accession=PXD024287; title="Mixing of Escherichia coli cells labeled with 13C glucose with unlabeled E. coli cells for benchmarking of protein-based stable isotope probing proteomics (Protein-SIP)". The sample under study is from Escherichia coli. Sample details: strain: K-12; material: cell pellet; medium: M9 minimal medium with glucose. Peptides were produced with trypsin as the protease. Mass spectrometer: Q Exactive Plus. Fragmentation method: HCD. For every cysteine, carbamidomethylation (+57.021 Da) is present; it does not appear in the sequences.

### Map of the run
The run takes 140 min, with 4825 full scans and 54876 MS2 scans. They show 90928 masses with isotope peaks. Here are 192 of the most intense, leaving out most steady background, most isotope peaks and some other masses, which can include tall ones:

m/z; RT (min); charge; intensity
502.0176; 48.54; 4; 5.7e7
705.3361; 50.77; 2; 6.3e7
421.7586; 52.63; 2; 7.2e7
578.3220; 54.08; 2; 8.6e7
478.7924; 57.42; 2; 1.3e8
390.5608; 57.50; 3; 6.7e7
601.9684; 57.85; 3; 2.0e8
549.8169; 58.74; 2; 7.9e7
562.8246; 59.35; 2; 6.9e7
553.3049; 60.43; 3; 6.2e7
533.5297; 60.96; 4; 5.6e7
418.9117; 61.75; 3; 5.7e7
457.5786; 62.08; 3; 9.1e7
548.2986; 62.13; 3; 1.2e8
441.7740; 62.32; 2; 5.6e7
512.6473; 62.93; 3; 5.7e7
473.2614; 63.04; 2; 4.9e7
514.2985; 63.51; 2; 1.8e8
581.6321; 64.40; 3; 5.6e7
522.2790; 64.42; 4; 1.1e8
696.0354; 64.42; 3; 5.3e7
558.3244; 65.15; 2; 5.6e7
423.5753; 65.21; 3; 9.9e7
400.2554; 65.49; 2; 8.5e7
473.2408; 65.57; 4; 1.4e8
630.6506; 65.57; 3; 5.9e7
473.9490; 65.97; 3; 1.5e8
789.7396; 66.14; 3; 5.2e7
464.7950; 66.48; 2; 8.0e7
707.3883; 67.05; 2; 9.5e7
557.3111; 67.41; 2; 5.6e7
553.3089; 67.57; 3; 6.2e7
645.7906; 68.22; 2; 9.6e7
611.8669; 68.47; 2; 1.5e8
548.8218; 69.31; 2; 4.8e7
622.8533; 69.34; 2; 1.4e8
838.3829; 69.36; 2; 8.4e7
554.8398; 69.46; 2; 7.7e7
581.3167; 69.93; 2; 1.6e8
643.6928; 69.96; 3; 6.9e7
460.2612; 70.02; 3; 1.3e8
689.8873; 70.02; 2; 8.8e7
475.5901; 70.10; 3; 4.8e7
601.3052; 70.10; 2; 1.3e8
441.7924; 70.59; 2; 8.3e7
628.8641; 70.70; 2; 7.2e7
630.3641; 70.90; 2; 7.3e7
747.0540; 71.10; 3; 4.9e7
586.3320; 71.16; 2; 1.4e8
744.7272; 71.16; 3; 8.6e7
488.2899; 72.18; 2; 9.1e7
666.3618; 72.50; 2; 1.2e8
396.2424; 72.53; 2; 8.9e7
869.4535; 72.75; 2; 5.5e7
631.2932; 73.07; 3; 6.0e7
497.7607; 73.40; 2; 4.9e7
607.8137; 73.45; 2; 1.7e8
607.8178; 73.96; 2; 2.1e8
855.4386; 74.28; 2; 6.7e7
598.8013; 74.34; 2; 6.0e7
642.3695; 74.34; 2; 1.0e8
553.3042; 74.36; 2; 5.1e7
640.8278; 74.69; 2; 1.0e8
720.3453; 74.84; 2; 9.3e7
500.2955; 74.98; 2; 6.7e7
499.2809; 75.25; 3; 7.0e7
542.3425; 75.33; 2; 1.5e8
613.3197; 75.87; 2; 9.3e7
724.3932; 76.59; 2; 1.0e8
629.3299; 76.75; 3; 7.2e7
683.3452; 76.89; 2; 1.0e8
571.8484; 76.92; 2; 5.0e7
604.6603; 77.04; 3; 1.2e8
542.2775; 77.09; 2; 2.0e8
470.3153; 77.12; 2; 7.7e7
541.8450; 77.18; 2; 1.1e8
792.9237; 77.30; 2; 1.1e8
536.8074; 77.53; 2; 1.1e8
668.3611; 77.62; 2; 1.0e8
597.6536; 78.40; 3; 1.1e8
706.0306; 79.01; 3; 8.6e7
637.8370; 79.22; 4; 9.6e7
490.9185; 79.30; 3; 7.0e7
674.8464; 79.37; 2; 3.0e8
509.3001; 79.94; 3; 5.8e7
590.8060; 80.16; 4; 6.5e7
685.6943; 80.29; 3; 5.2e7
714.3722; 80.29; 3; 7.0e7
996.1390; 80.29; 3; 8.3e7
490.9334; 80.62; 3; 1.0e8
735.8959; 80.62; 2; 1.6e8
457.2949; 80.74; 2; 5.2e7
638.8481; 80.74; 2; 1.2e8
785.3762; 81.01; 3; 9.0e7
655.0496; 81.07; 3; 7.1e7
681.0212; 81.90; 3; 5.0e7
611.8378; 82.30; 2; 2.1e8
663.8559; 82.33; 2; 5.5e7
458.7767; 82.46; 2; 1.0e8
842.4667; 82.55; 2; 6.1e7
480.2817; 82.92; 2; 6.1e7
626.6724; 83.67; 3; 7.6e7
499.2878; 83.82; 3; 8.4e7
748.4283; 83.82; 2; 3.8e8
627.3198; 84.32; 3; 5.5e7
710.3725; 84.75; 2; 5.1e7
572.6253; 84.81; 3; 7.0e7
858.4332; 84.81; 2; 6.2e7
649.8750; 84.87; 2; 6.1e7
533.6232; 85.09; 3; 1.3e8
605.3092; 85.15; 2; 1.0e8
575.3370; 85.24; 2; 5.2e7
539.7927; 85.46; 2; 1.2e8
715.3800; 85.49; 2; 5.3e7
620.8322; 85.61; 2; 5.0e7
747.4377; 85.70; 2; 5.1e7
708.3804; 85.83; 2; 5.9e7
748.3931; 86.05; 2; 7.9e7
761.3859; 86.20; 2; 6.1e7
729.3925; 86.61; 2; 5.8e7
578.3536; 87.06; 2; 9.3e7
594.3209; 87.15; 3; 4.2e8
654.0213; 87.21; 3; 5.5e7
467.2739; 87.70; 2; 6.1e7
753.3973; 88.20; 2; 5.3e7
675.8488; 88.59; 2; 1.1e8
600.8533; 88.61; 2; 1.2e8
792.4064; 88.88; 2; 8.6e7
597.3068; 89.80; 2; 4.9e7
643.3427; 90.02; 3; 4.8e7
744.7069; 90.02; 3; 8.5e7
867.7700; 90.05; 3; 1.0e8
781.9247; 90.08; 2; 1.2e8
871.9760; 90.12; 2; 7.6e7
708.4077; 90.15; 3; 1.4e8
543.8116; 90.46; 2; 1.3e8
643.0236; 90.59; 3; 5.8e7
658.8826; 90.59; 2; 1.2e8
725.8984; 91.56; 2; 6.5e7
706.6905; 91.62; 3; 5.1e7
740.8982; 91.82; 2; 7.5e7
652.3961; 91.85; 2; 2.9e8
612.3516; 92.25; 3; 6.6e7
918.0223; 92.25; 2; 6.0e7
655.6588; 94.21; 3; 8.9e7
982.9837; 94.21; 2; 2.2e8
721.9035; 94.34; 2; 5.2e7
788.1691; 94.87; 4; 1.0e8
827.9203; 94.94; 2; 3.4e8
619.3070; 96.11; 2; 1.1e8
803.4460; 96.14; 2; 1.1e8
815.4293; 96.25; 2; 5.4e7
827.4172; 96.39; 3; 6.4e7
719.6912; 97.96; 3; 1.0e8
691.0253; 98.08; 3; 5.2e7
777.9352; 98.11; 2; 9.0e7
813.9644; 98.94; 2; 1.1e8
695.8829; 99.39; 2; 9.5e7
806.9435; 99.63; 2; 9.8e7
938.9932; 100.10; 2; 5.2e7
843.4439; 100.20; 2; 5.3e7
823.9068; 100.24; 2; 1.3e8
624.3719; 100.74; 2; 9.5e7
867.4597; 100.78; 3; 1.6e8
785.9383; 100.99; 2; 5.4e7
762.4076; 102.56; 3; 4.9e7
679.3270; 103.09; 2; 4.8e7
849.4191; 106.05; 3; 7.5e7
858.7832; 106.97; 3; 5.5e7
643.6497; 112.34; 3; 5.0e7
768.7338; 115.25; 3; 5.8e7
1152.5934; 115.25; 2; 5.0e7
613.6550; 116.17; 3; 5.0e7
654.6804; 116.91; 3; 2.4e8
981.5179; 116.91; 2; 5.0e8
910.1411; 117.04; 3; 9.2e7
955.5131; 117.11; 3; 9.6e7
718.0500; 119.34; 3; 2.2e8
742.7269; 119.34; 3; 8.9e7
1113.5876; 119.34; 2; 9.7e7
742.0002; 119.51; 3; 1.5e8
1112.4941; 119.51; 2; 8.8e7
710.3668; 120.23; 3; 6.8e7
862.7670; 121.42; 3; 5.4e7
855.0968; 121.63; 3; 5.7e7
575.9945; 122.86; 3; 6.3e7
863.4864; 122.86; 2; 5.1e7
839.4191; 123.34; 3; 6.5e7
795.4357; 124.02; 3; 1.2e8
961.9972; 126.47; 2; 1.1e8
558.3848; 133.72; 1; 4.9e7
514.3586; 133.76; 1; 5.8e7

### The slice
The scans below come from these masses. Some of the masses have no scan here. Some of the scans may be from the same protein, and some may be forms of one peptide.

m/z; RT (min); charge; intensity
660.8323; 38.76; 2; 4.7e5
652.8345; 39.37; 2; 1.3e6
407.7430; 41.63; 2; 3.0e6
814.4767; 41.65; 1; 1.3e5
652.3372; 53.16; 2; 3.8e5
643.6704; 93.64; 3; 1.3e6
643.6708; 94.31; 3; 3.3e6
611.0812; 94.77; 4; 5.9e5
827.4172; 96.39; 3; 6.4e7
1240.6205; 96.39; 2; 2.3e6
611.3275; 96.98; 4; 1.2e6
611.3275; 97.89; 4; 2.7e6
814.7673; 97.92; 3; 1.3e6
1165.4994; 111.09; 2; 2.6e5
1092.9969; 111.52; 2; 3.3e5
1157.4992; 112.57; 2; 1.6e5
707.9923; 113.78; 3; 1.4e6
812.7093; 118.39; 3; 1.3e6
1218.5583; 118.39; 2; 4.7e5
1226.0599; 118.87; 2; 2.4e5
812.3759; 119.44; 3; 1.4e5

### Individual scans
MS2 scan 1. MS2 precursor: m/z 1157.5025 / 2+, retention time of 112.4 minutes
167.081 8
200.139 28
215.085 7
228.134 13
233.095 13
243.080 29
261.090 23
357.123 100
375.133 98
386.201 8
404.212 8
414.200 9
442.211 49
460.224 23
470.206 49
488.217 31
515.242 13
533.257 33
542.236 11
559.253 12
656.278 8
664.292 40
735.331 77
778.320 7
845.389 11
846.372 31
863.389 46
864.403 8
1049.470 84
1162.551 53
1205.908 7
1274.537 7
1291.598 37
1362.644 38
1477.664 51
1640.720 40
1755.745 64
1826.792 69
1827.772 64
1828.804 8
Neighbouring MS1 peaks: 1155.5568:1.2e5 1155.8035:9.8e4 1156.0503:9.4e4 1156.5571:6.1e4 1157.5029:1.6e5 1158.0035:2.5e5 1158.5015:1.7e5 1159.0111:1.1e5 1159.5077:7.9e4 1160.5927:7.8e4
Fragment ions:
| m/z | ion |
|---|---|
| 404.212 | y3 +QEK |
| 533.257 | y4 +E |
| 664.292 | y5 +M |
| 735.331 | y6 +A |
| 863.389 | y7 +Q |
| 1049.470 | y8 +W |
| 1162.551 | y9 +L |
| 1291.598 | y10 +E |
| 1362.644 | y11 +A |
| 1477.664 | y12 +D |
| 1640.720 | y13 +Y |
| 1755.745 | y14 +D |
| 1826.792 | y15 +A |
| 261.090 | b2 +EM |
| 375.133 | b3 +N |
| 488.217 | b4 +I |
| 559.253 | b5 +A |
| 386.201 | y3-H2O |
| 515.242 | y4-H2O |
| 845.389 | y7-H2O |
| 846.372 | y7-NH3 |
| 243.080 | b2-H2O |
| 357.123 | b3-H2O |
| 470.206 | b4-H2O |
| 542.236 | b5-NH3 |
| 656.278 | b6-H2O |
| 233.095 | a2 |
| 460.224 | a4 |
| 200.139 | int. NI-CO |
| 228.134 | int. NI |
| 414.200 | int. NIAD |
Hits: {"EMNIADYDAELWQAMEQEK": 0.99}
Protein: Serine hydroxymethyltransferase (glyA, Q8XA55)

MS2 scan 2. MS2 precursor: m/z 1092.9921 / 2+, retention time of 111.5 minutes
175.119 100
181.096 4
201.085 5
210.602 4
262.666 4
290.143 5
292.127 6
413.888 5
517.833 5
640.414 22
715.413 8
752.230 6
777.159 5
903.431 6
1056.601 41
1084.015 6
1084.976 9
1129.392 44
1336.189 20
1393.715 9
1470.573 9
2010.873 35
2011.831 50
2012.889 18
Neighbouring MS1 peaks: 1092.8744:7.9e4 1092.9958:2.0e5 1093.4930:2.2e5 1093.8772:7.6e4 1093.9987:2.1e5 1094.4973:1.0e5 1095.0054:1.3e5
Fragment ions:
| m/z | ion |
|---|---|
| 175.119 | y1 +R |
| 290.143 | y2 +D |
| 715.413 | y6 |
| 1056.601 | y9 +IVE |
| 752.230 | b6 |
| 1129.392 | b9 +YVD |
| 1470.573 | b12 +IVE |
| 2010.873 | b17 |
Hits: {"YYGGCEYVDIVEQLAIDR, carrying a sodium ion in place of a proton (+21.982 Da) at an undetermined site": 0.25}
Protein: Serine hydroxymethyltransferase (glyA, Q8XA55), if the peptide is right

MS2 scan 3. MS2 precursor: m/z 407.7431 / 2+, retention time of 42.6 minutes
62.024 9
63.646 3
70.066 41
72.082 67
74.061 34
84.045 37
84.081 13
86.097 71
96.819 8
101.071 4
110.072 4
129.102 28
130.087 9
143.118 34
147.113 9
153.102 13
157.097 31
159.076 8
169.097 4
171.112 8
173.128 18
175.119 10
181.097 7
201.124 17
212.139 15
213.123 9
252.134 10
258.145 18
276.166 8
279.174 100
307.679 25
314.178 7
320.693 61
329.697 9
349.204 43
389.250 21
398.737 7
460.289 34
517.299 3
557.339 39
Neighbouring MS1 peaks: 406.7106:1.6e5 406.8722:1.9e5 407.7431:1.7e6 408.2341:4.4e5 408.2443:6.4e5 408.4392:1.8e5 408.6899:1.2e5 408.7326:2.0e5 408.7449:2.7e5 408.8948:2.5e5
Fragment ions:
| m/z | ion |
|---|---|
| 175.119 | y1 +R |
| 276.166 | y2 +T |
| 389.250 | y3 +I |
| 460.289 | y4 +A |
| 557.339 | y5 +P |
| 279.174 | y5++ |
| 329.697 | y6++ +T |
| 157.097 | b2 +VG |
| 258.145 | b3 +T |
| 320.693 | y6-H2O++ |
| 349.204 | y7-H2O++ |
| 129.102 | a2 |
| 398.737 | precursor-H2O++ |
| 159.076 | int. GT |
| 169.097 | int. PA |
| 70.066 | immonium P |
| 72.082 | immonium V |
| 74.061 | immonium T |
| 86.097 | immonium L/I |
Hits: {"VGTPAITR": 0.99}
Protein: Serine hydroxymethyltransferase (glyA, Q8XA55)

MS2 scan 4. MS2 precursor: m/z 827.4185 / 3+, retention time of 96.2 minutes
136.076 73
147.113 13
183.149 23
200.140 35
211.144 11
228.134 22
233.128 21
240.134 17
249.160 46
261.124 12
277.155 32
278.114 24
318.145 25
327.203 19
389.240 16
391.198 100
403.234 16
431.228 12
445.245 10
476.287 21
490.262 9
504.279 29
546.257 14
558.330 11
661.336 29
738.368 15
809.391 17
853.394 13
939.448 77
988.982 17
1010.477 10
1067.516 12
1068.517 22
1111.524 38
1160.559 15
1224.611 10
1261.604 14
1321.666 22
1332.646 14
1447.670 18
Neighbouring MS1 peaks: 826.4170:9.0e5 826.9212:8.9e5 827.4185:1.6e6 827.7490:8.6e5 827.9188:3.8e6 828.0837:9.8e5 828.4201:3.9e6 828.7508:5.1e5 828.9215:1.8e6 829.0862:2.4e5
Fragment ions:
| m/z | ion |
|---|---|
| 147.113 | y1 +K |
| 389.240 | y3 +LE |
| 738.368 | y6 +YAD |
| 853.394 | y7 +D |
| 1160.559 | y10 +GHI |
| 1261.604 | y11 +T |
| 1332.646 | y12 +A |
| 1447.670 | y13 +D |
| 809.391 | y15++ +GI |
| 939.448 | y17++ +PY |
| 277.155 | b2 +LY |
| 391.198 | b3 +N |
| 504.279 | b4 +I |
| 988.982 | b18++ |
| 249.160 | a2 |
| 476.287 | a4 |
| 200.140 | int. NI-CO |
| 228.134 | int. NI |
| 233.128 | int. PY-CO |
| 261.124 | int. PY |
| 278.114 | int. YN |
| 318.145 | int. PYG |
| 327.203 | int. NIV |
| 546.257 | int. PYGID |
| 136.076 | immonium Y |
Hits: {"LYNIVPYGIDATGHIDYADLEK": 0.99}
Protein: Serine hydroxymethyltransferase (glyA, Q8XA55)
Likely interfering peptide: LGYPITDDLDIYTR (2+, m/z 827.92): b4 431.228, y8 1010.477, y9 1111.524, y10 1224.611, y11 1321.666

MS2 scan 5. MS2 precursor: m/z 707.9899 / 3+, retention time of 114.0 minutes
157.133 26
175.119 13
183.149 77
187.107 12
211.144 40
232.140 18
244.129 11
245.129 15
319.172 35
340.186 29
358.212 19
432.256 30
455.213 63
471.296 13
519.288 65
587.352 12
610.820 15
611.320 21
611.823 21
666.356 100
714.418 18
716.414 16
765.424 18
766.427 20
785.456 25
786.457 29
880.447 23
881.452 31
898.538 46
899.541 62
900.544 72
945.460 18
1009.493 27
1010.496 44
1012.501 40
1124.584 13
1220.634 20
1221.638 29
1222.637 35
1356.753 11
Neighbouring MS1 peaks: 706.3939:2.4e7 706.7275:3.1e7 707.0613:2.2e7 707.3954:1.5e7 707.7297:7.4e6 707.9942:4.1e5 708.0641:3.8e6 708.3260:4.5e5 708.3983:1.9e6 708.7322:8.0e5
Fragment ions:
| m/z | ion |
|---|---|
| 175.119 | y1 +R |
| 587.352 | y5 |
| 945.460 | y8 +NDE |
Hits: {"GWMCDVLDSINDEAVIER": 0.60}
Protein: Serine hydroxymethyltransferase (glyA, Q8XA55), if the peptide is right

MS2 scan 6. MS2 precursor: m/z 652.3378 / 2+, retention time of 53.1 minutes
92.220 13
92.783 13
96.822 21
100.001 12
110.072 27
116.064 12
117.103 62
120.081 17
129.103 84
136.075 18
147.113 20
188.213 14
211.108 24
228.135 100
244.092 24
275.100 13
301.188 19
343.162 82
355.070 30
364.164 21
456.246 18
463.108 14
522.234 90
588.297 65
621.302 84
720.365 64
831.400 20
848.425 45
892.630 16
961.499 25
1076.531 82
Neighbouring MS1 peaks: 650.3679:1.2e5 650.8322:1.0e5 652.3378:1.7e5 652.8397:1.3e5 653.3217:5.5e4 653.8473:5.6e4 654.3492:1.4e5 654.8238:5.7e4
Fragment ions:
| m/z | ion |
|---|---|
| 147.113 | y1 +K |
| 364.164 | y3 +CG |
| 522.234 | y5 +GT |
| 621.302 | y6 +V |
| 720.365 | y7 +V |
| 848.425 | y8 +Q |
| 961.499 | y9 +L |
| 1076.531 | y10 +D |
| 228.135 | b2 +VQ |
| 343.162 | b3 +D |
| 456.246 | b4 +L |
| 129.103 | y1-H2O |
| 831.400 | y8-NH3 |
| 211.108 | b2-NH3 |
| 244.092 | int. QD |
Hits: {"VQDLQVVGTCGK": 0.99}
Protein: DNA topoisomerase 4 subunit B (parE, P20083)

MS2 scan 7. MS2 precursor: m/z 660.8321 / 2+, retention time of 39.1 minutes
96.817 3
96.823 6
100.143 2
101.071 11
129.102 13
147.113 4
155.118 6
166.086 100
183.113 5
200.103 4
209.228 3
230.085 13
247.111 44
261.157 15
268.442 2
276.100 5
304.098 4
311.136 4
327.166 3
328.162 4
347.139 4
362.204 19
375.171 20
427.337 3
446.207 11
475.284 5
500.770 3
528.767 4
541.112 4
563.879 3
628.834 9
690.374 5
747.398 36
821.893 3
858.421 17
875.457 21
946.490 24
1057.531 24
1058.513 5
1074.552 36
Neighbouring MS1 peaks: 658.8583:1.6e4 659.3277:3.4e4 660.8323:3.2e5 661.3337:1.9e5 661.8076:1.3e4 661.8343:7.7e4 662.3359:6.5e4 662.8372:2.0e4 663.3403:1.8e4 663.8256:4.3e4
Fragment ions:
| m/z | ion |
|---|---|
| 147.113 | y1 +K |
| 261.157 | y2 +N |
| 362.204 | y3 +T |
| 475.284 | y4 +L |
| 690.374 | y6 +SQ |
| 747.398 | y7 +G |
| 875.457 | y8 +Q |
| 946.490 | y9 +A |
| 1074.552 | y10 +Q |
| 247.111 | b2 +VM[+15.9949] |
| 375.171 | b3 +Q |
| 446.207 | b4 +A |
| 129.102 | y1-H2O |
| 858.421 | y8-NH3 |
| 1057.531 | y10-NH3 |
| 183.113 | b2-CH4SO |
| 628.834 | precursor-CH4SO++ |
| 200.103 | int. QA |
| 276.100 | int. M[+15.9949]Q |
| 328.162 | int. QAQ |
| 347.139 | int. M[+15.9949]QA |
| 101.071 | immonium Q |
Hits: {"VM[+15.9949]QAQGSQLTNK": 0.99}
Protein: Serine hydroxymethyltransferase (glyA, Q8XA55)

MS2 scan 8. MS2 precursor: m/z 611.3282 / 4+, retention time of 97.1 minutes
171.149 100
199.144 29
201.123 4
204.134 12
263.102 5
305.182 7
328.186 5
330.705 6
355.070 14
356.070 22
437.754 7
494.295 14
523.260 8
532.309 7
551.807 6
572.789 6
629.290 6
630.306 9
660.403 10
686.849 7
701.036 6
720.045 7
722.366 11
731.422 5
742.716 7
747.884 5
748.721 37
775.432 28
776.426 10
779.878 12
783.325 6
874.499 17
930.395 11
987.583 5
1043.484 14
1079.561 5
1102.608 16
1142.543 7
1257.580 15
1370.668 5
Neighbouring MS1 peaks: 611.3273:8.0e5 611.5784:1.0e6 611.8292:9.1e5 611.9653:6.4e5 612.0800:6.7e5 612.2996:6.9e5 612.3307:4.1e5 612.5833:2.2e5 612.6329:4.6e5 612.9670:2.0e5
Fragment ions:
| m/z | ion |
|---|---|
| 204.134 | y2 +GK |
| 305.182 | y3 +T |
| 532.309 | y5 +NL |
| 660.403 | y6 +K |
| 330.705 | y6++ |
| 775.432 | y7 +D |
| 874.499 | y8 +V |
| 437.754 | y8++ |
| 987.583 | y9 +L |
| 494.295 | y9++ |
| 1102.608 | y10 +D |
| 551.807 | y10++ |
| 731.422 | y13++ +FLV |
| 748.721 | y21+++ |
| 199.144 | b2 +VV |
| 201.123 | y4-NH3++ |
| 171.149 | a2 |
| 328.186 | int. LVD |
Hits: {"VVSGGTDN[+0.9840]HLFLVDLVDKNLTGK": 0.70, "VVSGGTDNHLFLVDLVDKNLTGK via the M+1 peak": 0.10}
Protein: Serine hydroxymethyltransferase (glyA, Q8XA55), if the peptide is right

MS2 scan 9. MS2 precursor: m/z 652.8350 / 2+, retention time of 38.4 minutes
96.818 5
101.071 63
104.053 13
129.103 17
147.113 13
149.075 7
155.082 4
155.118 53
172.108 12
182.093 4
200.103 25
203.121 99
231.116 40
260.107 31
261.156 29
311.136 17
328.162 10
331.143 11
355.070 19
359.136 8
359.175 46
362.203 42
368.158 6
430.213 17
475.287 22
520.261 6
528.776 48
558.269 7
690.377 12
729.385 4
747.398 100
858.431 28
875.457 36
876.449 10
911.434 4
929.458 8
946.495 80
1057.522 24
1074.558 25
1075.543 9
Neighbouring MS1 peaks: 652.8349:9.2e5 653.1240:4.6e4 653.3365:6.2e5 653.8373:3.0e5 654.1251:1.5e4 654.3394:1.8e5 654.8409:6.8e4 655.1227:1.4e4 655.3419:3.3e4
Against scan 7, the neutral mass is about 15.99 Da lighter. The peaks in common include scan 7's y2, y3, y4, y6, y7, y8, y9 and y10. Moved by the same mass: that scan's b2 to 231.116, b3 to 359.175, b4 to 430.213.
Fragment ions:
| m/z | ion |
|---|---|
| 147.113 | y1 +K |
| 261.156 | y2 +N |
| 362.203 | y3 +T |
| 475.287 | y4 +L |
| 690.377 | y6 +SQ |
| 747.398 | y7 +G |
| 875.457 | y8 +Q |
| 946.495 | y9 +A |
| 1074.558 | y10 +Q |
| 231.116 | b2 +VM |
| 359.175 | b3 +Q |
| 430.213 | b4 +A |
| 558.269 | b5 +Q |
| 129.103 | y1-H2O |
| 729.385 | y7-H2O |
| 858.431 | y8-NH3 |
| 1057.522 | y10-NH3 |
| 528.776 | y10-H2O++ |
| 203.121 | a2 |
| 172.108 | int. QA-CO |
| 200.103 | int. QA |
| 260.107 | int. MQ |
| 328.162 | int. QAQ |
| 331.143 | int. MQA |
| 101.071 | immonium Q |
| 104.053 | immonium M |
Hits: {"VMQAQGSQLTNK": 0.99}
Protein: Serine hydroxymethyltransferase (glyA, Q8XA55)

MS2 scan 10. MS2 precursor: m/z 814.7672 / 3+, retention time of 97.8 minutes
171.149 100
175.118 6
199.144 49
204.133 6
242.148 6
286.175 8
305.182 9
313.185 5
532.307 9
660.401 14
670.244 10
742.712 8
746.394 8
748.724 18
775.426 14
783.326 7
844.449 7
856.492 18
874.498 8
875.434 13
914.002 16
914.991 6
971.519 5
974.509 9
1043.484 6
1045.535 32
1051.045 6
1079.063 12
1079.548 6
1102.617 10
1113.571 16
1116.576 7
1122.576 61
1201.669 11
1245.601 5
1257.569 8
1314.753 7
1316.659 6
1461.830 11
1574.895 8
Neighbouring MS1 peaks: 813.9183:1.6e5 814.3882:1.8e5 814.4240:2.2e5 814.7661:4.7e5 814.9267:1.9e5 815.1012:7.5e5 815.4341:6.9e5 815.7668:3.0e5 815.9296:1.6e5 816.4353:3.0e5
Fragment ions:
| m/z | ion |
|---|---|
| 204.133 | y2 +GK |
| 305.182 | y3 +T |
| 532.307 | y5 +NL |
| 660.401 | y6 +K |
| 775.426 | y7 +D |
| 874.498 | y8 +V |
| 1102.617 | y10 +DL |
| 1201.669 | y11 +V |
| 1314.753 | y12 +L |
| 1461.830 | y13 +F |
| 1574.895 | y14 +L |
| 856.492 | y15++ +H |
| 914.002 | y16++ +N[+0.9840] |
| 971.519 | y17++ +D |
| 1079.063 | y20++ +GGT |
| 1122.576 | y21++ +S |
| 748.724 | y21+++ |
| 199.144 | b2 +VV |
| 286.175 | b3 +S |
| 1113.571 | y21-H2O++ |
| 171.149 | a2 |
Hits: {"VVSGGTDN[+0.9840]HLFLVDLVDKNLTGK": 0.99}
Protein: Serine hydroxymethyltransferase (glyA, Q8XA55)

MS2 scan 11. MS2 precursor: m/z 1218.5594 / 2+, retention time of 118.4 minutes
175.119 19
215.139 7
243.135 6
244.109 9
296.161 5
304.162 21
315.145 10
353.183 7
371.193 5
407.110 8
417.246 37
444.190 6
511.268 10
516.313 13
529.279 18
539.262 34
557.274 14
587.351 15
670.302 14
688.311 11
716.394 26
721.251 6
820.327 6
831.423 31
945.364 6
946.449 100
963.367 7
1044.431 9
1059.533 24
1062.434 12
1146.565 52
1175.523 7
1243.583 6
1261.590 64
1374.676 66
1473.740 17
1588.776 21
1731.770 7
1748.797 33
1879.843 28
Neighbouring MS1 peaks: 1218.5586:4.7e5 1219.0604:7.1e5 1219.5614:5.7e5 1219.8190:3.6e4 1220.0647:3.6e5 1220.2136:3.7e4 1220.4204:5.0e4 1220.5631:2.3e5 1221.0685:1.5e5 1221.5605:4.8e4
Fragment ions:
| m/z | ion |
|---|---|
| 175.119 | y1 +R |
| 304.162 | y2 +E |
| 417.246 | y3 +I |
| 516.313 | y4 +V |
| 587.351 | y5 +A |
| 716.394 | y6 +E |
| 831.423 | y7 +D |
| 946.449 | y8 +N[+0.9840] |
| 1059.533 | y9 +I |
| 1146.565 | y10 +S |
| 1261.590 | y11 +D |
| 1374.676 | y12 +L |
| 1473.740 | y13 +V |
| 1588.776 | y14 +D |
| 1748.797 | y15 +C |
| 1879.843 | y16 +M |
| 243.135 | b2 +EL |
| 371.193 | b4 +AG |
| 557.274 | b5 +W |
| 688.311 | b6 +M |
| 963.367 | b8 +CD |
| 1062.434 | b9 +V |
| 1175.523 | b10 +L |
| 1243.583 | y11-H2O |
| 1731.770 | y15-NH3 |
| 296.161 | b3-H2O |
| 353.183 | b4-H2O |
| 539.262 | b5-H2O |
| 670.302 | b6-H2O |
| 945.364 | b8-H2O |
| 1044.431 | b9-H2O |
| 215.139 | a2 |
| 529.279 | a5 |
| 244.109 | int. GW |
| 315.145 | int. AGW |
Hits: {"ELAGWMCDVLDSIN[+0.9840]DEAVIER": 0.99}
Protein: Serine hydroxymethyltransferase (glyA, Q8XA55)

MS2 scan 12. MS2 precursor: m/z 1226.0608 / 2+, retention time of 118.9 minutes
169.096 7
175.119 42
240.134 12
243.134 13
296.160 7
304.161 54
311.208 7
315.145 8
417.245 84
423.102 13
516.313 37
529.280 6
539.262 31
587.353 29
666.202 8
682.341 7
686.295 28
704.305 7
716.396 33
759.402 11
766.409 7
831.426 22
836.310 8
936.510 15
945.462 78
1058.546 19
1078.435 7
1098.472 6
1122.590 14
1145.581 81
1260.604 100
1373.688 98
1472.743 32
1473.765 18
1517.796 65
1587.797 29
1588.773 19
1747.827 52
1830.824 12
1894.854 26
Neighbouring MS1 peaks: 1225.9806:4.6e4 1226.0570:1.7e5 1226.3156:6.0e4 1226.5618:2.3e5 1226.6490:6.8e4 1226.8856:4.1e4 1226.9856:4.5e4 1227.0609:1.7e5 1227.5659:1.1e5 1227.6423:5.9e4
Relative to scan 11, the neutral mass is about 15.00 Da heavier. Recurring here: scan 11's b2, y1, y2, y3, y4, y5, y6 and y7. Shifted by that mass: that scan's y16 to 1894.854.
Fragment ions:
| m/z | ion |
|---|---|
| 175.119 | y1 +R |
| 304.161 | y2 +E |
| 417.245 | y3 +I |
| 516.313 | y4 +V |
| 587.353 | y5 +A |
| 716.396 | y6 +E |
| 831.426 | y7 +D |
| 945.462 | y8 +N |
| 1058.546 | y9 +I |
| 1145.581 | y10 +S |
| 1260.604 | y11 +D |
| 1373.688 | y12 +L |
| 1472.743 | y13 +V |
| 1587.797 | y14 +D |
| 1747.827 | y15 +C |
| 1894.854 | y16 +M[+15.9949] |
| 243.134 | b2 +EL |
| 704.305 | b6 |
| 1078.435 | b9 +CDV |
| 296.160 | b3-H2O |
| 539.262 | b5-H2O |
| 686.295 | b6-H2O |
| 315.145 | int. AGW |
| 423.102 | int. M[+15.9949]CD |
Hits: {"ELAGWM[+15.9949]CDVLDSINDEAVIER": 0.99}
Protein: Serine hydroxymethyltransferase (glyA, Q8XA55)

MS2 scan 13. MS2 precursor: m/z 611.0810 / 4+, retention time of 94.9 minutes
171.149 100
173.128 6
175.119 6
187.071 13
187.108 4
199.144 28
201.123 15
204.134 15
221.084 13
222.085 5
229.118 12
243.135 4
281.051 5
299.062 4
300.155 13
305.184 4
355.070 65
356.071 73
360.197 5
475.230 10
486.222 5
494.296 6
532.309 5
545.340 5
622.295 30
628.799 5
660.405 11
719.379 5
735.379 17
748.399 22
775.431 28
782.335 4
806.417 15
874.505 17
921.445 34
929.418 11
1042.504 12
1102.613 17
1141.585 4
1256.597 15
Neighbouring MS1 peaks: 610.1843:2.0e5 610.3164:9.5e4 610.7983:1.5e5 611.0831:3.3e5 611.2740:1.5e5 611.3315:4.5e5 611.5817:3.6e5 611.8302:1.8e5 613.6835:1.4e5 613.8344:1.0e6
Compared with scan 10, this peptide measures about 0.98 Da lighter. The peaks in common include scan 10's b2, y2, y3, y5, y6, y7, y8 and y10. Shifted by that mass, divided by the ion's charge: scan 10's y21+++ to 748.399.
Fragment ions:
| m/z | ion |
|---|---|
| 204.134 | y2 +GK |
| 305.184 | y3 +T |
| 532.309 | y5 +NL |
| 660.405 | y6 +K |
| 775.431 | y7 +D |
| 874.505 | y8 +V |
| 494.296 | y9++ +L |
| 1102.613 | y10 +D |
| 719.379 | y20+++ |
| 748.399 | y21+++ +S |
| 199.144 | b2 +VV |
| 187.108 | y2-NH3 |
| 201.123 | y4-NH3++ |
| 171.149 | a2 |
| 229.118 | int. DL |
Hits: {"VVSGGTDNHLFLVDLVDKNLTGK": 0.90}
Protein: Serine hydroxymethyltransferase (glyA, Q8XA55)

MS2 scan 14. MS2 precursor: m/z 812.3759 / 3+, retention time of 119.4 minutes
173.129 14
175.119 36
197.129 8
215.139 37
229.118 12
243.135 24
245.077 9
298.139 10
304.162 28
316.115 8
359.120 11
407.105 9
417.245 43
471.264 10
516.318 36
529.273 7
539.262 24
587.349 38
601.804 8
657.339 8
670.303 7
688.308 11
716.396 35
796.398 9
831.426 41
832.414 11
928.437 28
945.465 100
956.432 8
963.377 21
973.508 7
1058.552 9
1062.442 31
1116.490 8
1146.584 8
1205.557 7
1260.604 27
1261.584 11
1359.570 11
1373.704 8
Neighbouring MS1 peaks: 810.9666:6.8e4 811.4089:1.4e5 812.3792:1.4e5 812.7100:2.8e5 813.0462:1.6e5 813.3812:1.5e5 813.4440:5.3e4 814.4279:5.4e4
Relative to scan 11, the neutral mass is about 1.00 Da lighter. The peaks in common include scan 11's b9, y1, y2, y3, y4, y5, y6 and y7. Shifted by that mass: scan 11's y8 to 945.465, y9 to 1058.552, y11 to 1260.604, y12 to 1373.704.
Fragment ions:
| m/z | ion |
|---|---|
| 175.119 | y1 +R |
| 304.162 | y2 +E |
| 417.245 | y3 +I |
| 516.318 | y4 +V |
| 587.349 | y5 +A |
| 716.396 | y6 +E |
| 831.426 | y7 +D |
| 945.465 | y8 +N |
| 1058.552 | y9 +I |
| 1260.604 | y11 +DS |
| 1373.704 | y12 +L |
| 243.135 | b2 +EL |
| 688.308 | b6 |
| 963.377 | b8 +CD |
| 1062.442 | b9 +V |
| 928.437 | y8-NH3 |
| 539.262 | b5-H2O |
| 670.303 | b6-H2O |
| 1359.570 | b12-H2O |
| 215.139 | a2 |
| 229.118 | int. LD |
| 245.077 | int. DE |
| 316.115 | int. DEA |
| 359.120 | int. NDE |
| 407.105 | int. MCD |
Hits: {"ELAGWMCDVLDSINDEAVIER": 0.99}
Protein: Serine hydroxymethyltransferase (glyA, Q8XA55)

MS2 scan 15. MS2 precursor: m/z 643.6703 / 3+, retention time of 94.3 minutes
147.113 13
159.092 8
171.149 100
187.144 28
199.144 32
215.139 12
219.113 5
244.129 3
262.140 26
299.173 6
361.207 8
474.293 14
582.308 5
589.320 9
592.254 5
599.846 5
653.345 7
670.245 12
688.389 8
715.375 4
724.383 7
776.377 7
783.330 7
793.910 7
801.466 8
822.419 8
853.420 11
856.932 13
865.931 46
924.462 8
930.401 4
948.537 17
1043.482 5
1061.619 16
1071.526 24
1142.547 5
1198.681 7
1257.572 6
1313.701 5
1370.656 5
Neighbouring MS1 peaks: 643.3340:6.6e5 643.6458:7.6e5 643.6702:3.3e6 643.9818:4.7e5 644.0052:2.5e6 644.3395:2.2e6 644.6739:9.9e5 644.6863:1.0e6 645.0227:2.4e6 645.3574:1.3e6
Compared with scan 10, the neutral mass is about 513.29 Da lighter. Recurring here: scan 10's b2. Shifted by that mass: that scan's y6 to 147.113 (y1 here), y7 to 262.140 (y2 here), y8 to 361.207 (y3 here), y10 to 589.320 (y5 here), y11 to 688.389 (y6 here).
Fragment ions:
| m/z | ion |
|---|---|
| 147.113 | y1 +K |
| 262.140 | y2 +D |
| 361.207 | y3 +V |
| 474.293 | y4 +L |
| 589.320 | y5 +D |
| 688.389 | y6 +V |
| 801.466 | y7 +L |
| 948.537 | y8 +F |
| 1061.619 | y9 +L |
| 1198.681 | y10 +H |
| 599.846 | y10++ |
| 1313.701 | y11 +N[+0.9840] |
| 793.910 | y14++ +GTD |
| 822.419 | y15++ +G |
| 865.931 | y16++ +S |
| 199.144 | b2 +VV |
| 244.129 | y2-H2O |
| 856.932 | y16-H2O++ |
| 776.377 | b15-NH3++ |
| 171.149 | a2 |
Hits: {"VVSGGTDN[+0.9840]HLFLVDLVDK": 0.95}
Protein: Serine hydroxymethyltransferase (glyA, Q8XA55)

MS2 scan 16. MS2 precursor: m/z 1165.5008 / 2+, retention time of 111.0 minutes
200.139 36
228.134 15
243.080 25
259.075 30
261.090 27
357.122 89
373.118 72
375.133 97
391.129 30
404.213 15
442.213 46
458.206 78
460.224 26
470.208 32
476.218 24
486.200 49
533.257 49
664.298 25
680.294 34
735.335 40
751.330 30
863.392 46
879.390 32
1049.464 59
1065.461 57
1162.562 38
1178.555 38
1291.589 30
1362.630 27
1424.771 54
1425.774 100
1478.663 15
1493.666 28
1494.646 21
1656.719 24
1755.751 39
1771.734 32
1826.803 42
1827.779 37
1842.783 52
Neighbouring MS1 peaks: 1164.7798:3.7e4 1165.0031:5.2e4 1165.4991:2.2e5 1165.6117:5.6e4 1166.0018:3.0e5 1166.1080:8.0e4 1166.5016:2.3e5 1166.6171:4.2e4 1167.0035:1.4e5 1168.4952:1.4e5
Compared with scan 1, this peptide measures about 16.00 Da heavier. Recurring here: that scan's b2, b3, y3 and y4. Shifted by that mass: scan 1's y5 to 680.294, y6 to 751.330, y7 to 879.390, y8 to 1065.461, y9 to 1178.555.
Fragment ions:
| m/z | ion |
|---|---|
| 404.213 | y3 +QEK |
| 533.257 | y4 +E |
| 680.294 | y5 +M[+15.9949] |
| 751.330 | y6 +A |
| 879.390 | y7 +Q |
| 1065.461 | y8 +W |
| 1178.555 | y9 +L |
| 1493.666 | y12 +DAE |
| 1656.719 | y13 +Y |
| 1771.734 | y14 +D |
| 1842.783 | y15 +A |
| 261.090 | b2 +EM |
| 375.133 | b3 +N |
| 243.080 | b2-H2O |
| 357.122 | b3-H2O |
| 470.208 | b4-H2O |
| 200.139 | int. NI-CO |
| 228.134 | int. NI |
Hits: {"EMNIADYDAELWQAM[+15.9949]EQEK": 0.55, "EM[+15.9949]NIADYDAELWQAMEQEK": 0.35}
Protein: Serine hydroxymethyltransferase (glyA, Q8XA55)

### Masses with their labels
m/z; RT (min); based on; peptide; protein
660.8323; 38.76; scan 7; VM[+15.9949]QAQGSQLTNK; glyA
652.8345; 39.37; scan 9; VMQAQGSQLTNK; glyA
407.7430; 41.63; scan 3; VGTPAITR; glyA
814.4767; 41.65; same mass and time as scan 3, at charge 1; VGTPAITR; glyA
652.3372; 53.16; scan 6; VQDLQVVGTCGK; parE
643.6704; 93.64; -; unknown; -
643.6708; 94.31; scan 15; VVSGGTDN[+0.9840]HLFLVDLVDK; glyA
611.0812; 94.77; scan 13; VVSGGTDNHLFLVDLVDKNLTGK; glyA
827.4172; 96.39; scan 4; LYNIVPYGIDATGHIDYADLEK; glyA
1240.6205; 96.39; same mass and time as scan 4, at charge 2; LYNIVPYGIDATGHIDYADLEK; glyA
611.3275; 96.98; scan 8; VVSGGTDN[+0.9840]HLFLVDLVDKNLTGK (uncertain); glyA, if the peptide is right
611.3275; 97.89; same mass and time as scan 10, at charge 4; VVSGGTDN[+0.9840]HLFLVDLVDKNLTGK; glyA
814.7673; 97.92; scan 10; VVSGGTDN[+0.9840]HLFLVDLVDKNLTGK; glyA
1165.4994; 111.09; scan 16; EMNIADYDAELWQAM[+15.9949]EQEK (site uncertain); glyA
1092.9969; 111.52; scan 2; YYGGCEYVDIVEQLAIDR, carrying a sodium ion in place of a proton (+21.982 Da) at an undetermined site (only a guess); glyA, if the peptide is right
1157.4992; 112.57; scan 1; EMNIADYDAELWQAMEQEK; glyA
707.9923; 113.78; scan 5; GWMCDVLDSINDEAVIER (uncertain); glyA, if the peptide is right
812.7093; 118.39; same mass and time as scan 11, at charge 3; ELAGWMCDVLDSIN[+0.9840]DEAVIER; glyA
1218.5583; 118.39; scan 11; ELAGWMCDVLDSIN[+0.9840]DEAVIER; glyA
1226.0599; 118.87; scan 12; ELAGWM[+15.9949]CDVLDSINDEAVIER; glyA
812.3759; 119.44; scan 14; ELAGWMCDVLDSINDEAVIER; glyA

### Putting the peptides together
- Scans 1, 3, 4, 7, 9, 10, 11, 12, 13, 14, 15 and 16: 7 peptides of Serine hydroxymethyltransferase (glyA, Q8XA55). These scans cover residues 5-23, 43-54, 139-160, 309-331, 364-371 and 381-401 of its 417 residues. Scans 2, 5 and 8 may belong here too.